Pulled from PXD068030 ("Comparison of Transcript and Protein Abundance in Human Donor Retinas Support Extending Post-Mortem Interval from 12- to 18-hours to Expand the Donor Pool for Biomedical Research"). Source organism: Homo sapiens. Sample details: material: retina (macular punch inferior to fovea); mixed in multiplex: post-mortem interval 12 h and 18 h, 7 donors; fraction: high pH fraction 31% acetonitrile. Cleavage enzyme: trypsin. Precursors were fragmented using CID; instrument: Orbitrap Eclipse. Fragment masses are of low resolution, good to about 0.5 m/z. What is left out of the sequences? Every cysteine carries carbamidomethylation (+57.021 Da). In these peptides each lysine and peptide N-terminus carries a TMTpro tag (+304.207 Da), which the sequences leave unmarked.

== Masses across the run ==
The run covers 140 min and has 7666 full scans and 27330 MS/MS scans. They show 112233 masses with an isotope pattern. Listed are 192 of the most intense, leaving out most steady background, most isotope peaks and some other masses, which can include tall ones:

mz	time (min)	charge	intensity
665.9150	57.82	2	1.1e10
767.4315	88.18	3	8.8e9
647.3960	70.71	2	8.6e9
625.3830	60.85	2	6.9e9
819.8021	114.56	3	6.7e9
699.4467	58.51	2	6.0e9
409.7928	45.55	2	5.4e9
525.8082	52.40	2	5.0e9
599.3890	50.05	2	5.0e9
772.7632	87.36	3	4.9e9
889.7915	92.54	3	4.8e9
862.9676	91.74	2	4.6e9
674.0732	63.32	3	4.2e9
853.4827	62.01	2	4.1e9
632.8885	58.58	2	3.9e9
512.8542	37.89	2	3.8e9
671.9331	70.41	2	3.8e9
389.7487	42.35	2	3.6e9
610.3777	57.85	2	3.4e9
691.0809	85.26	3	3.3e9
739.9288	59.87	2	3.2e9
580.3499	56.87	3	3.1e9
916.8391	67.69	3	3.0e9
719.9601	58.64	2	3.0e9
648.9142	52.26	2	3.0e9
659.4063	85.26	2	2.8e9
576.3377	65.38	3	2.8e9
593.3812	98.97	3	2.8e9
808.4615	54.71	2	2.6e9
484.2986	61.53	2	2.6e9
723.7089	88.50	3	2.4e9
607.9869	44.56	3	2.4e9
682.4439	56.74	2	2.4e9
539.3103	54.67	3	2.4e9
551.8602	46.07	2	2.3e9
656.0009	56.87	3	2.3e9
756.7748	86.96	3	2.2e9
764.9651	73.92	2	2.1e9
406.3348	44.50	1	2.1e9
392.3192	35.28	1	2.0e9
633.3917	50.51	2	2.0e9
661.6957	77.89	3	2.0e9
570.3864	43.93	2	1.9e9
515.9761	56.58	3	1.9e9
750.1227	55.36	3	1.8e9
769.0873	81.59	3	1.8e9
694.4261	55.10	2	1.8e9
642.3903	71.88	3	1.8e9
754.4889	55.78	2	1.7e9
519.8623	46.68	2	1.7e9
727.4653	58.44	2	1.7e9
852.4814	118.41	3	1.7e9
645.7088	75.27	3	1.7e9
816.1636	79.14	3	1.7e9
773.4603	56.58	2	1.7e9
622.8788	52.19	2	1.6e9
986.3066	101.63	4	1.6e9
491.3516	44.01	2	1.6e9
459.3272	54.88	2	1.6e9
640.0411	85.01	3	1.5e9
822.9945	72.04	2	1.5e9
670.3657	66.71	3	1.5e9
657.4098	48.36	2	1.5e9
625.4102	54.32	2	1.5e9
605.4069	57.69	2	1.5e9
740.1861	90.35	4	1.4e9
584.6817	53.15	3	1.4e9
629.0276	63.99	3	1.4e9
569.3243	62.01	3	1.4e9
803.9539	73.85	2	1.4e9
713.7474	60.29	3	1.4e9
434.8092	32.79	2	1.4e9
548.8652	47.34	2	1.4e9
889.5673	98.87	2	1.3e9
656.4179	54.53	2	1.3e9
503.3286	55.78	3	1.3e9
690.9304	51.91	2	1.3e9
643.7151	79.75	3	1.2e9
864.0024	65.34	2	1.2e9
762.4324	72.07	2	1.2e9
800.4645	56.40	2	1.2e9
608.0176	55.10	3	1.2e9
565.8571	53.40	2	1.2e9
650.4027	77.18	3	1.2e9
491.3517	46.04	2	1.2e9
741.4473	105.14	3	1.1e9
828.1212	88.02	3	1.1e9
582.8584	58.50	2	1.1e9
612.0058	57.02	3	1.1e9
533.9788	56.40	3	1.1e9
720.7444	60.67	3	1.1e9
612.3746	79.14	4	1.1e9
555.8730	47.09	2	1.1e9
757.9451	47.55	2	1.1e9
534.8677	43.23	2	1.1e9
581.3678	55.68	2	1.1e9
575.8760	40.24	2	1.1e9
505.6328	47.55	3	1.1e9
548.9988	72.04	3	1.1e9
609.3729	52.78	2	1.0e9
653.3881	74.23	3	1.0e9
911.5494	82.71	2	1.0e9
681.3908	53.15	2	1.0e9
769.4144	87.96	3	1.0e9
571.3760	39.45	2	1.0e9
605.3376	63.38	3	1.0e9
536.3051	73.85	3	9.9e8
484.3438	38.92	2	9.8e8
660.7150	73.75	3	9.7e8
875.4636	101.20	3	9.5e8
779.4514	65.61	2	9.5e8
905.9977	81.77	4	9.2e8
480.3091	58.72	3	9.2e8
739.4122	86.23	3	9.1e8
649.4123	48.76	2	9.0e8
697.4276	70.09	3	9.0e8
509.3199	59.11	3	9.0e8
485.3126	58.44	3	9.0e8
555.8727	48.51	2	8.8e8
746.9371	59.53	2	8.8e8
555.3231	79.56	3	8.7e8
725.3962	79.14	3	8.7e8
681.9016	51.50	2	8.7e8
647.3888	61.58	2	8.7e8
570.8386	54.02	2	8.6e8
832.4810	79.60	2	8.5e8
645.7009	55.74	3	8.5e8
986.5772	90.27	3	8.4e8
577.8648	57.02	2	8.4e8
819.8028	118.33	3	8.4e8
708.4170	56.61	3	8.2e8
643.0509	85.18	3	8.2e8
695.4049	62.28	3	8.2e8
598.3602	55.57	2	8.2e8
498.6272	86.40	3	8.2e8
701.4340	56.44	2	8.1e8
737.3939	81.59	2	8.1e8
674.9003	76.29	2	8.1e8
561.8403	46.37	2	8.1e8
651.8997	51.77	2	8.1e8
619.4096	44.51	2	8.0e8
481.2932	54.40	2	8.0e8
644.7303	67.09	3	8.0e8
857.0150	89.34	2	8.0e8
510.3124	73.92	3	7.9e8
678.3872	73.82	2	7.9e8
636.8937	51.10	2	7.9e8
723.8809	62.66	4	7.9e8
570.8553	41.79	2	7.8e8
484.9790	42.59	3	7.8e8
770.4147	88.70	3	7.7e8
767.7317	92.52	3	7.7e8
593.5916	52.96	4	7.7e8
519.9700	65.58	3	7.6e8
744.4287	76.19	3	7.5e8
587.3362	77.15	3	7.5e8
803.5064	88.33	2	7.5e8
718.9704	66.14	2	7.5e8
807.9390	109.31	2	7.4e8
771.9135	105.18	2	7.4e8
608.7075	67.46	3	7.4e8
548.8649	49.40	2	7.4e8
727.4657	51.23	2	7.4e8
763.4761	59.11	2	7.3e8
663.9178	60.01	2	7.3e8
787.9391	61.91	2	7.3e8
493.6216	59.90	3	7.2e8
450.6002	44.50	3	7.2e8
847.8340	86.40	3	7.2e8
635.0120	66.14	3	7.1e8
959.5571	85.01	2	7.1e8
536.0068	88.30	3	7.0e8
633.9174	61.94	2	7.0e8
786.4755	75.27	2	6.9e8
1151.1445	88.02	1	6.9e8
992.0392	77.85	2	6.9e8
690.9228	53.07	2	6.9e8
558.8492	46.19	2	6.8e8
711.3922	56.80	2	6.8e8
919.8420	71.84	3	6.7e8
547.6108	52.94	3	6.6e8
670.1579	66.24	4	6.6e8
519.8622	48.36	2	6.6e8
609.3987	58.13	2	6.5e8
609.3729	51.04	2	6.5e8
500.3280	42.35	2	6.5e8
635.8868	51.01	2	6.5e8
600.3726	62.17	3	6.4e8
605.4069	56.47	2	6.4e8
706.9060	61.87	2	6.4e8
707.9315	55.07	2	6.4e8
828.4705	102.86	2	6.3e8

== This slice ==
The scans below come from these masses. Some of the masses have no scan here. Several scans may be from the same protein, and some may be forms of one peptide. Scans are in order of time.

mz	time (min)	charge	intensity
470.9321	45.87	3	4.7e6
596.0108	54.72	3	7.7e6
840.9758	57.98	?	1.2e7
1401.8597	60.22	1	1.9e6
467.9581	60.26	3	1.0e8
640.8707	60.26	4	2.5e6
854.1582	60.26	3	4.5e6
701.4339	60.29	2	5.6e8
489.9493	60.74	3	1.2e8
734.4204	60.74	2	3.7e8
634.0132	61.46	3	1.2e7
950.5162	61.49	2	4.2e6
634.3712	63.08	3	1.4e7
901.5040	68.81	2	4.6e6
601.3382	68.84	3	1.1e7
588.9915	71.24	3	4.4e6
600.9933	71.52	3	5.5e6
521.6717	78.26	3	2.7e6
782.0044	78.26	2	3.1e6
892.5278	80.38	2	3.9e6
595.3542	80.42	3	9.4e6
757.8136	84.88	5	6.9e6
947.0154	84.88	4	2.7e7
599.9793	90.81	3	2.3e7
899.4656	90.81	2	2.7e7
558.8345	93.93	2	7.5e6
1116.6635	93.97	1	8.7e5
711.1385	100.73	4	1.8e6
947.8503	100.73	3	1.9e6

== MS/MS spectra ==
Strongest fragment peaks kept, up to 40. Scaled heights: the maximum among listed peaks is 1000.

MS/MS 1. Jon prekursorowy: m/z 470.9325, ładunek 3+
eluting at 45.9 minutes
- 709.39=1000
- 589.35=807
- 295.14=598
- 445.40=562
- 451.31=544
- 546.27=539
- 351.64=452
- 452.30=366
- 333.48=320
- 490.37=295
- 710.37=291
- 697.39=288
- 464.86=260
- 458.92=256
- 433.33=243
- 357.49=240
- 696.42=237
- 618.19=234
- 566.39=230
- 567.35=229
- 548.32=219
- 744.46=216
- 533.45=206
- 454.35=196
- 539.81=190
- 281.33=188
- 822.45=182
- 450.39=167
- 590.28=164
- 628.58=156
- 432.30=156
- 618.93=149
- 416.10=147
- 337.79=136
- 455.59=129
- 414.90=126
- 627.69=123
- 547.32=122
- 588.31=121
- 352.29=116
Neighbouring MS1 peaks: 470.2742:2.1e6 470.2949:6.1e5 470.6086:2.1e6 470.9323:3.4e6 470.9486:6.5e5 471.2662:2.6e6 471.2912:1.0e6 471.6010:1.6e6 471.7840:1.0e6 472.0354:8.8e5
Call: FHIYNVGTR
Estimated probability: 98%
Ions assigned:
432.30 y4
546.27 y5
709.39 y6
822.45 y7
589.35 b2
295.14 b2++
351.64 b3++
433.33 b4++
490.37 b5++
539.81 b6++
618.93 b8++
547.32 y5 isotope
590.28 b2 isotope
710.37 y6 isotope

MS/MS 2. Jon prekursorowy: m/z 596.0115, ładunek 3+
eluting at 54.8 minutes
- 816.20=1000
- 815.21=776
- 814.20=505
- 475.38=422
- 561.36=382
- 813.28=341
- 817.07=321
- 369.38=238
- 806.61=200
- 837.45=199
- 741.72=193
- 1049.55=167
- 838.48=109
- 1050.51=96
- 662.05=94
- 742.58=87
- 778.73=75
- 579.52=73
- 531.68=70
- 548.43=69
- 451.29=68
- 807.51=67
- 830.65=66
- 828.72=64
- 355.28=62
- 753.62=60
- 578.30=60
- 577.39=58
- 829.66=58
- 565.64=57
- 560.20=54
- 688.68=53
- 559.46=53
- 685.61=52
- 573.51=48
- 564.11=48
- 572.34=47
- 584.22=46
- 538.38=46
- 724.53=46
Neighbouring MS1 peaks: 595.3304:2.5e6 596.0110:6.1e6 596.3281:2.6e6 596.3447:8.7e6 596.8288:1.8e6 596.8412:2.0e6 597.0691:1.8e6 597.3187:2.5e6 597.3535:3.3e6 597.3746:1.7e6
Call: KPDLFLCER
Estimated probability: 99%
Ions assigned:
577.39 y4
724.53 y5
837.45 y6
1049.55 y8
369.38 b1++
475.38 b3++
662.05 b6++
741.72 b7++
806.61 b8++ or a2
838.48 y6 isotope
1050.51 y8 isotope

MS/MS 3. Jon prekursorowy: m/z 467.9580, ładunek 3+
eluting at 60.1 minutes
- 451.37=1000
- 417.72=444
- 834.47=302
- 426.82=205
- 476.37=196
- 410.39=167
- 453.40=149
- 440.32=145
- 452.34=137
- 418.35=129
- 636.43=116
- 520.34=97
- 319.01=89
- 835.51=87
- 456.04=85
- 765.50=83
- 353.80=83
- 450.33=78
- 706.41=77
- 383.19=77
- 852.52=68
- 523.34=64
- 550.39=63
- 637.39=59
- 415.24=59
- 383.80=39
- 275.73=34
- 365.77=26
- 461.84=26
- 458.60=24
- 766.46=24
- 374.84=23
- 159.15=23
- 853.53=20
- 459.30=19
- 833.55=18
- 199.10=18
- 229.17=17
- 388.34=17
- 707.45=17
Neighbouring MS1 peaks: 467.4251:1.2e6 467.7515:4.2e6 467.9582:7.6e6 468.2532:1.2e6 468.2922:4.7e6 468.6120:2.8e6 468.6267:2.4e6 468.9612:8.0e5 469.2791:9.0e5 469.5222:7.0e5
Call: AFLESVK
Estimated probability: 98%
Ions assigned:
451.37 y1
550.39 y2
275.73 y2++
383.80 y4++
440.32 y5++
523.34 b2
636.43 b3
765.50 b4
383.19 b4++
852.52 b5
426.82 b5++
476.37 b6++
834.47 b5-H2O
417.72 b5-H2O++
319.01 b3++ or y3++
452.34 y1 isotope
835.51 b5-H2O isotope
853.53 b5 isotope

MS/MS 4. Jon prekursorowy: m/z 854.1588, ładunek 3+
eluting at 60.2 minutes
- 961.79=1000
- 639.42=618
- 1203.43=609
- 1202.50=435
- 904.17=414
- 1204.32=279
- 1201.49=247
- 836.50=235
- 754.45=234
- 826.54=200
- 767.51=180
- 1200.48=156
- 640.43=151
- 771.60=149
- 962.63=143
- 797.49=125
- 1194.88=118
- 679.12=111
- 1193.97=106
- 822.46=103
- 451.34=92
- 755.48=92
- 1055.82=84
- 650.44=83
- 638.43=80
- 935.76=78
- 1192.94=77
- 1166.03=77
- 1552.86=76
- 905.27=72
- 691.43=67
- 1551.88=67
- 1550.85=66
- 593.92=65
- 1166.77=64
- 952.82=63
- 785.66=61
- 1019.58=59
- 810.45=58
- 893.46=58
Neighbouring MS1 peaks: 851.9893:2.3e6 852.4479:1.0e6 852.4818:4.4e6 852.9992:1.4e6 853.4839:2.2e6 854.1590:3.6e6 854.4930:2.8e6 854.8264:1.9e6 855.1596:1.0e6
Call: GSLENTLGQGLKN[+0.9840]GMK
Estimated probability: 98%
Ions assigned:
451.34 y1
639.42 y3
754.45 y4
650.44 y6++
771.60 y9++
935.76 y12++
691.43 b4
1019.58 b7
904.17 b12++
961.79 b13++
1055.82 b15++
952.82 b13-H2O++
679.12 y7++ or b11-H2O++
640.43 y3 isotope
755.48 y4 isotope

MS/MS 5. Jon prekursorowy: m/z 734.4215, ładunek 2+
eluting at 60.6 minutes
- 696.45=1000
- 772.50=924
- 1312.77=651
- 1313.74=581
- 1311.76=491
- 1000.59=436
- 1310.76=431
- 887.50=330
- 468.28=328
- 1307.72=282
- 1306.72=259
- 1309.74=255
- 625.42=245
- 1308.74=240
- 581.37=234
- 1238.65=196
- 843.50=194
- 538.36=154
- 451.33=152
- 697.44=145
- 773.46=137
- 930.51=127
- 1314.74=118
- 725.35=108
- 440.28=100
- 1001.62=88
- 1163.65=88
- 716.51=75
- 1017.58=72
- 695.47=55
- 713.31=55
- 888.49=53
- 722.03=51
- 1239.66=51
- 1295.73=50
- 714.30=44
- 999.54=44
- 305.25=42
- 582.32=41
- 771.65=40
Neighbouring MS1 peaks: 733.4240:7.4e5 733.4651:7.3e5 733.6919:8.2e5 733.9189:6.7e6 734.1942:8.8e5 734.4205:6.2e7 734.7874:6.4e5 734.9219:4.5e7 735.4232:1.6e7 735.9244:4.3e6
Call: YLDFSSK
Estimated probability: 99%
Ions assigned:
451.33 y1
538.36 y2
625.42 y3
772.50 y4
887.50 y5
1000.59 y6
468.28 b1
581.37 b2
696.45 b3
843.50 b4
930.51 b5
1017.58 b6
999.54 b6-H2O
440.28 a1
725.35 p-H2O++
582.32 b2 isotope
697.44 b3 isotope
773.46 y4 isotope
888.49 y5 isotope
1001.62 y6 isotope

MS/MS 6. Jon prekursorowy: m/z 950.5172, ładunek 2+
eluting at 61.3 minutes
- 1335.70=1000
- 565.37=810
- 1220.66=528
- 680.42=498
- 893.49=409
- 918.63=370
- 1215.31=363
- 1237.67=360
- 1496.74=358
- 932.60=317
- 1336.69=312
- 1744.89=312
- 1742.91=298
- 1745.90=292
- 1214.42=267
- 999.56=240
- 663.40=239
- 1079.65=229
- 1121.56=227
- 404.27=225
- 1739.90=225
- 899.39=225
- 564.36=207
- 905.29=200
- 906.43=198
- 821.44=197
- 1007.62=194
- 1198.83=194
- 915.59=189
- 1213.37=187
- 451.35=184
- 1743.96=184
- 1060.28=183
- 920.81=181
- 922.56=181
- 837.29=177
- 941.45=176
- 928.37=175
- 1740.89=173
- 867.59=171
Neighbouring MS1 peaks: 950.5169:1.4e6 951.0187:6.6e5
Call: VCVGTWNVN[+0.9840]GGK
Estimated probability: 99%
Ions assigned:
451.35 y1
565.37 y3
680.42 y4
893.49 y6
1079.65 y7
1237.67 y9
1336.69 y10
1496.74 y11
404.27 b1
564.36 b2
663.40 b3
821.44 b5
1007.62 b6
1121.56 b7
1220.66 b8
1335.70 b9
941.45 p-H2O++

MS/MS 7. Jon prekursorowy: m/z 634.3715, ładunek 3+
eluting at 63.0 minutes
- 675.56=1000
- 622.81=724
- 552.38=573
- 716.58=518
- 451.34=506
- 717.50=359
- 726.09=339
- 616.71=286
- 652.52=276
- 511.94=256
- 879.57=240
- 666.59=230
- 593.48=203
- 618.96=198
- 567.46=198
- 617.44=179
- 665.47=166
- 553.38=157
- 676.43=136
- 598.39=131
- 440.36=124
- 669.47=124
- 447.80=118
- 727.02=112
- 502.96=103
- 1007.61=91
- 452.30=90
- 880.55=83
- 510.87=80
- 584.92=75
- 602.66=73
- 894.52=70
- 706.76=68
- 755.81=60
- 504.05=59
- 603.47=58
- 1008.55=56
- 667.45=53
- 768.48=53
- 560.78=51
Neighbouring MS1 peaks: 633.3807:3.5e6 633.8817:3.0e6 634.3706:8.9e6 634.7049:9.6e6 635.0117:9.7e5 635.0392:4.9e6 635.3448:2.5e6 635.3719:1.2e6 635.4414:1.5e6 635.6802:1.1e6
Call: LNAIYQN[+0.9840]NLTK
Estimated probability: 50%
Lower-ranked matches: LNAIYQNN[+0.9840]LTK (prob. 45%)
The peaks do not settle the modification site.
Ions assigned under the best match:
451.34 y1
552.38 y2
665.47 y3
894.52 y5
447.80 y5++
511.94 y6++
593.48 y7++
716.58 b4
879.57 b5
440.36 b5++
1007.61 b6
618.96 b8++
675.56 b9++
726.09 b10++
502.96 y6-H2O++
666.59 b9-H2O++
452.30 y1 isotope
553.38 y2 isotope
880.55 b5 isotope
1008.55 b6 isotope

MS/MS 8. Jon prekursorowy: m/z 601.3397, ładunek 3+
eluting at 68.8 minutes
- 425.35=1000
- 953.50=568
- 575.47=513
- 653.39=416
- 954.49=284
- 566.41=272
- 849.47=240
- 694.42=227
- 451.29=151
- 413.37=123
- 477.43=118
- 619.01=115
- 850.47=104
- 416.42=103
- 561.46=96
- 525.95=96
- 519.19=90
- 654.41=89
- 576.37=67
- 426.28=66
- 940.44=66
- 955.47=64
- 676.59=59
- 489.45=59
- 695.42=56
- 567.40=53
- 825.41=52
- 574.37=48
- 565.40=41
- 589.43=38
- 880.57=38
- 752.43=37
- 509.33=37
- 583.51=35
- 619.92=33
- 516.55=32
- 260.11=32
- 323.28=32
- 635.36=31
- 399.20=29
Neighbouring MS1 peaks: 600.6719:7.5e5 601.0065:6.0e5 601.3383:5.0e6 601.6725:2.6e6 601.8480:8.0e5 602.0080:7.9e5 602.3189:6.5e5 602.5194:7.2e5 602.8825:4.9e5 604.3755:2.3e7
Call: LFEMQPVSDK
Estimated probability: 99%
Ions assigned:
451.29 y1
566.41 y2
653.39 y3
752.43 y4
849.47 y5
425.35 y5++
489.45 y6++
565.40 b2
694.42 b3
825.41 b4
413.37 b4++
953.50 b5
477.43 b5++
525.95 b6++
575.47 b7++
619.01 b8++
635.36 y3-H2O
416.42 y5-H2O++
567.40 y2 isotope
654.41 y3 isotope
695.42 b3 isotope
850.47 y5 isotope
954.49 b5 isotope

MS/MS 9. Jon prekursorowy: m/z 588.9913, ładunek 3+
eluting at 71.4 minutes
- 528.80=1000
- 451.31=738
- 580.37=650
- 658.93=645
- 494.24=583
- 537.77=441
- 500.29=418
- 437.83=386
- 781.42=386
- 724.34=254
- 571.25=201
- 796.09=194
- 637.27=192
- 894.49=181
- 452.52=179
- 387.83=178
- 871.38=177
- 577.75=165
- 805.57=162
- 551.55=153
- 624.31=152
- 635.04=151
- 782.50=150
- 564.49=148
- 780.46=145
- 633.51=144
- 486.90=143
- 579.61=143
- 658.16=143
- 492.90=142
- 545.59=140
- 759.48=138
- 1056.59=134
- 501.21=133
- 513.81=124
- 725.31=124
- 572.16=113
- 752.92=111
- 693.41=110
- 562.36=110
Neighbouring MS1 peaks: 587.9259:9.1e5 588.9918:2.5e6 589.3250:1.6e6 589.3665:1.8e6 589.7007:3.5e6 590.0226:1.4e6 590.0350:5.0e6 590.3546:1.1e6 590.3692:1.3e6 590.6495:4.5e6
Call: ALYELFSHPVER
Estimated probability: 99%
Ions assigned:
500.29 y4
637.27 y5
724.34 y6
871.38 y7
492.90 y8++
781.42 b4
894.49 b5
633.51 b8++
796.09 b11++
624.31 b8-H2O++ or a3
501.21 y4 isotope
725.31 y6 isotope
782.50 b4 isotope

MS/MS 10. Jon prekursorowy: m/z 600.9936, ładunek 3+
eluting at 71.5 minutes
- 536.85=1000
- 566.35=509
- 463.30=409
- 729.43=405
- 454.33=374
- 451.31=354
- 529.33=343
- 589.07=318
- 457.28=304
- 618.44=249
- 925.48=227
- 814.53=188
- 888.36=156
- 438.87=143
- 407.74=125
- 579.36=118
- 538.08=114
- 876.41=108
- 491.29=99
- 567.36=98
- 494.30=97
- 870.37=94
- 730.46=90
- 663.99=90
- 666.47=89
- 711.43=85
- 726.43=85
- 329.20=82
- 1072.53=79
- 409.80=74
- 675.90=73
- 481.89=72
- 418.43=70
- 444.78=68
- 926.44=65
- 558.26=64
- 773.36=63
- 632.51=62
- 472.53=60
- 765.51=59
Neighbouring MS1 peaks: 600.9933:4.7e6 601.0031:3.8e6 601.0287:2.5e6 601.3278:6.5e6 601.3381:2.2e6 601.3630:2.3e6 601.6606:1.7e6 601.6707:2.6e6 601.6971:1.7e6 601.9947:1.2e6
Call: DFVTSAFYDK
Estimated probability: 99%
Ions assigned:
451.31 y1
566.35 y2
729.43 y3
876.41 y4
438.87 y4++
666.47 b3
925.48 b6
463.30 b6++
1072.53 b7
536.85 b7++
618.44 b8++
675.90 b9++
711.43 y3-H2O
454.33 b6-H2O++
730.46 y3 isotope
926.44 b6 isotope

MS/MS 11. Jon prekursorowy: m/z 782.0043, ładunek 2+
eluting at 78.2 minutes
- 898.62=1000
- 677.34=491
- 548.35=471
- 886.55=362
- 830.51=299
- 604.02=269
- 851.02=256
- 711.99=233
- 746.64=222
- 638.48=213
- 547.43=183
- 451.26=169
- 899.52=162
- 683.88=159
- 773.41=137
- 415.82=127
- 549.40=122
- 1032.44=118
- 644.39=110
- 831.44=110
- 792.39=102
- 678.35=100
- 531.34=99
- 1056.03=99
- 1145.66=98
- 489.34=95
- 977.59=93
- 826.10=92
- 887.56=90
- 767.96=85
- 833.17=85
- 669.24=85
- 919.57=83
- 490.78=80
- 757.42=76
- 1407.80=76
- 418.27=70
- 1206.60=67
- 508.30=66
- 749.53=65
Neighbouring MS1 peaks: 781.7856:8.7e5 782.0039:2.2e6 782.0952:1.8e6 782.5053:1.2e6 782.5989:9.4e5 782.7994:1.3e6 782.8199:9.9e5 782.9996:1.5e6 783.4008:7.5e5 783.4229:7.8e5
Call: LLLEIPEK
Estimated probability: 99%
Ions assigned:
451.26 y1
677.34 y3
919.57 y5
1032.44 y6
1145.66 y7
418.27 b1
531.34 b2
644.39 b3
886.55 b5
678.35 y3 isotope
887.56 b5 isotope

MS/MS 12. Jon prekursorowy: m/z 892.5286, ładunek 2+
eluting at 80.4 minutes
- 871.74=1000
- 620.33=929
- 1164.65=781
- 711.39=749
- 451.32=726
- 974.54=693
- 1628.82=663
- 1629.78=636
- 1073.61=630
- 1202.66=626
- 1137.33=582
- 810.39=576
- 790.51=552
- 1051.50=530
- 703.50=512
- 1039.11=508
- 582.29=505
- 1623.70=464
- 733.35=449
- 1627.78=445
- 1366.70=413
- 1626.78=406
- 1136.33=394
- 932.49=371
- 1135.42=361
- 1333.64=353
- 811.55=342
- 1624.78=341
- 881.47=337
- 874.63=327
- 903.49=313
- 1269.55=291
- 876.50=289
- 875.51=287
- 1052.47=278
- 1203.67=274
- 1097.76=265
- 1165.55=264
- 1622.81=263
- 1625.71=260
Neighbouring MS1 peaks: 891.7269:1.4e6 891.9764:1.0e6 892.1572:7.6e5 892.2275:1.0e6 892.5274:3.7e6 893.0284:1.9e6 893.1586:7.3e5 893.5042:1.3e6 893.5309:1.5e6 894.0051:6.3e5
Call: LSDLGLAVEMK
Estimated probability: 99%
Ions assigned:
451.32 y1
582.29 y2
711.39 y3
810.39 y4
881.47 y5
1051.50 y7
1164.65 y8
1366.70 y10
620.33 b3
733.35 b4
790.51 b5
903.49 b6
974.54 b7
1073.61 b8
1202.66 b9
1333.64 b10
811.55 y4 isotope
1052.47 y7 isotope
1165.55 y8 isotope
1203.67 b9 isotope

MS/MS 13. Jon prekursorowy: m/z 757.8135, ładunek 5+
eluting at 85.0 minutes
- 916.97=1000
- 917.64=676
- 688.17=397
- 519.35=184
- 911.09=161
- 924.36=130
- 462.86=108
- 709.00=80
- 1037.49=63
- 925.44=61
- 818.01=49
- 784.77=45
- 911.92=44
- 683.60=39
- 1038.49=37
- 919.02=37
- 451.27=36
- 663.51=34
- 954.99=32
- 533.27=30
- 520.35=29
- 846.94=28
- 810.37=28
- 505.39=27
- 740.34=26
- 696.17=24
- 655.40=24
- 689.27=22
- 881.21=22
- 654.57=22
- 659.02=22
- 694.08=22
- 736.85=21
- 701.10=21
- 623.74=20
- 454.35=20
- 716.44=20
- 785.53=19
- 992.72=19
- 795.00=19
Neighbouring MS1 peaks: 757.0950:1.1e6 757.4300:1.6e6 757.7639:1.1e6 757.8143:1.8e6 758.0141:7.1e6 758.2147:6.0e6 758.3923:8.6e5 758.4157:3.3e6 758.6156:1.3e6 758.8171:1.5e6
Call: LDYNNIPTVVFSHPPIGTVGLTEDEAIHK
Estimated probability: 90%
Ions assigned:
451.27 y1
623.74 y8++
709.00 y10++
916.97 y23+++
533.27 b2
810.37 b4
924.36 b5
462.86 b5++
1037.49 b6
519.35 b6++
911.09 y23-H2O+++ or y23-NH3+++
925.44 b5 isotope
1038.49 b6 isotope

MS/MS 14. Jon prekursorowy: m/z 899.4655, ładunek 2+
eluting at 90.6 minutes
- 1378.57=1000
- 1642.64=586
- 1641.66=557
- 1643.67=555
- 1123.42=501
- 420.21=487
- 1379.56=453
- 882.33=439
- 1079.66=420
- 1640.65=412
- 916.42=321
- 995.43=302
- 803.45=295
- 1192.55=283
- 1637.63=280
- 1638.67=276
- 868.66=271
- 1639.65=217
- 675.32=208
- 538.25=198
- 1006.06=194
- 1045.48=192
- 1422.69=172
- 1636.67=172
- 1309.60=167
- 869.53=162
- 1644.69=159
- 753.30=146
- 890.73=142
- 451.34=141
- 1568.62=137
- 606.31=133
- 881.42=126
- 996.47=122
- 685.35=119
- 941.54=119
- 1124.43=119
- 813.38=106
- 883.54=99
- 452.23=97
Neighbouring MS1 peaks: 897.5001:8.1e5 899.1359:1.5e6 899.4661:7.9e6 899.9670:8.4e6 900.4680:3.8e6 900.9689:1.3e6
Call: DWFEIQWISNR
Estimated probability: 99%
Ions assigned:
675.32 y5
803.45 y6
916.42 y7
1045.48 y8
1192.55 y9
1378.57 y10
420.21 b1
606.31 b2
753.30 b3
882.33 b4
995.43 b5
1123.42 b6
1309.60 b7
1422.69 b8
890.73 p-H2O++
996.47 b5 isotope
1124.43 b6 isotope
1379.56 y10 isotope

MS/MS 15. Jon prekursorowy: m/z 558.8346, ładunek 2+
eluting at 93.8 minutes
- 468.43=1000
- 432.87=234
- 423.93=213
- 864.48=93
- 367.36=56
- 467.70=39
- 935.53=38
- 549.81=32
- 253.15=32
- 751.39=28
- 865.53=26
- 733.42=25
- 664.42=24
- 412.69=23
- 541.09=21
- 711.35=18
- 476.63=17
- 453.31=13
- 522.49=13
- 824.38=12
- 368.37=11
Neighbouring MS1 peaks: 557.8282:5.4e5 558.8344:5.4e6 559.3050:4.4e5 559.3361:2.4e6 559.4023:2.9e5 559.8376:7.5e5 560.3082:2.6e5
Call: FIVSLAY
Estimated probability: 99%
Ions assigned:
253.15 y2
664.42 b3
751.39 b4
864.48 b5
935.53 b6
733.42 b4-H2O
549.81 p-H2O++
865.53 b5 isotope

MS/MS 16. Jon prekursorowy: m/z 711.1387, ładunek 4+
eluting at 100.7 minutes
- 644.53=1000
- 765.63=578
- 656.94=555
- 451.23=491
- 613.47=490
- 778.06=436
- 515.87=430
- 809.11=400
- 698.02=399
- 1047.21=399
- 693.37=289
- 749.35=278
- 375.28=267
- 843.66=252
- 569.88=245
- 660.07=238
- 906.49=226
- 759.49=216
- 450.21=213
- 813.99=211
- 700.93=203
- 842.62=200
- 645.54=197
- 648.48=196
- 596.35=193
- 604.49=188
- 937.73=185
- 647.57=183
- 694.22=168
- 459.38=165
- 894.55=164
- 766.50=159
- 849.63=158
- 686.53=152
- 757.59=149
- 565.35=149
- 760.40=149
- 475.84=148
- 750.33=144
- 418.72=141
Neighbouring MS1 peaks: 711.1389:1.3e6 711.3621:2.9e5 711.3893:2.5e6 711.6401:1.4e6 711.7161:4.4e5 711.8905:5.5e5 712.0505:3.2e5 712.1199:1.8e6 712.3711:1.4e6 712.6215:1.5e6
Call: ELLVSALQELESSTSNSPSNK
Estimated probability: 99%
Ions assigned:
451.23 y1
565.35 y2
749.35 y4
375.28 y4++
418.72 y5++
475.84 y6++
569.88 y8++
613.47 y9++
656.94 y10++
778.06 y12++
842.62 y13++
906.49 y14++
759.49 b4
515.87 b7++
644.53 b9++
700.93 b10++
765.63 b11++
809.11 b12++
1047.21 b17++
750.33 y4 isotope

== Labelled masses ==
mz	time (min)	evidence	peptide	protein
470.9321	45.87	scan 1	FHIYNVGTR	GRK7
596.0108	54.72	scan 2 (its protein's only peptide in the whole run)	KPDLFLCER	IPO13 (rests on one peptide)
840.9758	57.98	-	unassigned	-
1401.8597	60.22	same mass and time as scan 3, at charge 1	AFLESVK	PRPH2
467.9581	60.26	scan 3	AFLESVK	PRPH2
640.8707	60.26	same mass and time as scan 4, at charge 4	GSLENTLGQGLKN[+0.9840]GMK	PRPH2
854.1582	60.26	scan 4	GSLENTLGQGLKN[+0.9840]GMK	PRPH2
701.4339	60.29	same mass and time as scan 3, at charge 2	AFLESVK	PRPH2
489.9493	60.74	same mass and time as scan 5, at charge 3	YLDFSSK	PRPH2
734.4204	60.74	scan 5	YLDFSSK	PRPH2
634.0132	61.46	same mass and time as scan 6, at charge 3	VCVGTWNVN[+0.9840]GGK	SYNJ1
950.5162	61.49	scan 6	VCVGTWNVN[+0.9840]GGK	SYNJ1
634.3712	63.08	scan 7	LNAIYQN[+0.9840]NLTK (site uncertain)	GSR
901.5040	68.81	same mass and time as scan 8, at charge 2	LFEMQPVSDK	GRK7
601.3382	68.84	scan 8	LFEMQPVSDK	GRK7
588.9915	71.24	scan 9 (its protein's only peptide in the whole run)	ALYELFSHPVER	TMEM231 (rests on one peptide)
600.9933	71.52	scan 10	DFVTSAFYDK	GRK7
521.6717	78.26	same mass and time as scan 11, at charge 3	LLLEIPEK	COG1
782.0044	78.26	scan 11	LLLEIPEK	COG1
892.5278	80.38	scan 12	LSDLGLAVEMK	GRK7
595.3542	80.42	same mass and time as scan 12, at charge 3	LSDLGLAVEMK	GRK7
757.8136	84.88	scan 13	LDYNNIPTVVFSHPPIGTVGLTEDEAIHK	GSR
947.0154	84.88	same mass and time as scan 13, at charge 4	LDYNNIPTVVFSHPPIGTVGLTEDEAIHK	GSR
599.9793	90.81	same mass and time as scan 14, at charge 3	DWFEIQWISNR	PRPH2
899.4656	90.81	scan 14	DWFEIQWISNR	PRPH2
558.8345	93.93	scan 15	FIVSLAY	GRK7 (or a close relative)
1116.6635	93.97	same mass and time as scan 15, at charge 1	FIVSLAY	GRK7 (or a close relative)
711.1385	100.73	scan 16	ELLVSALQELESSTSNSPSNK	COG1
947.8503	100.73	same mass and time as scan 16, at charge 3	ELLVSALQELESSTSNSPSNK	COG1

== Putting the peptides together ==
- Scans 1, 8, 10, 12 and 15: 5 peptides of Rhodopsin kinase GRK7 (GRK7, Q8WTQ7). These scans cover residues 165-174, 180-189, 250-256, 278-286 and 332-342 of its 553 residues. 1 of the peptides could also come from a close relative.
- Scans 3, 4, 5 and 14: 4 peptides of Peripherin-2 (PRPH2, P23942). These scans cover residues 124-139, 173-190 and 318-324 of its 346 residues.
- Scans 7 and 13: 2 peptides of Glutathione reductase, mitochondrial (GSR, P00390). These scans cover residues 154-164 and 406-434 of its 522 residues.
- Scans 11 and 16: 2 peptides of Conserved oligomeric Golgi complex subunit 1 (COG1, Q8WTW3). These scans cover residues 123-130 and 443-463 of its 980 residues.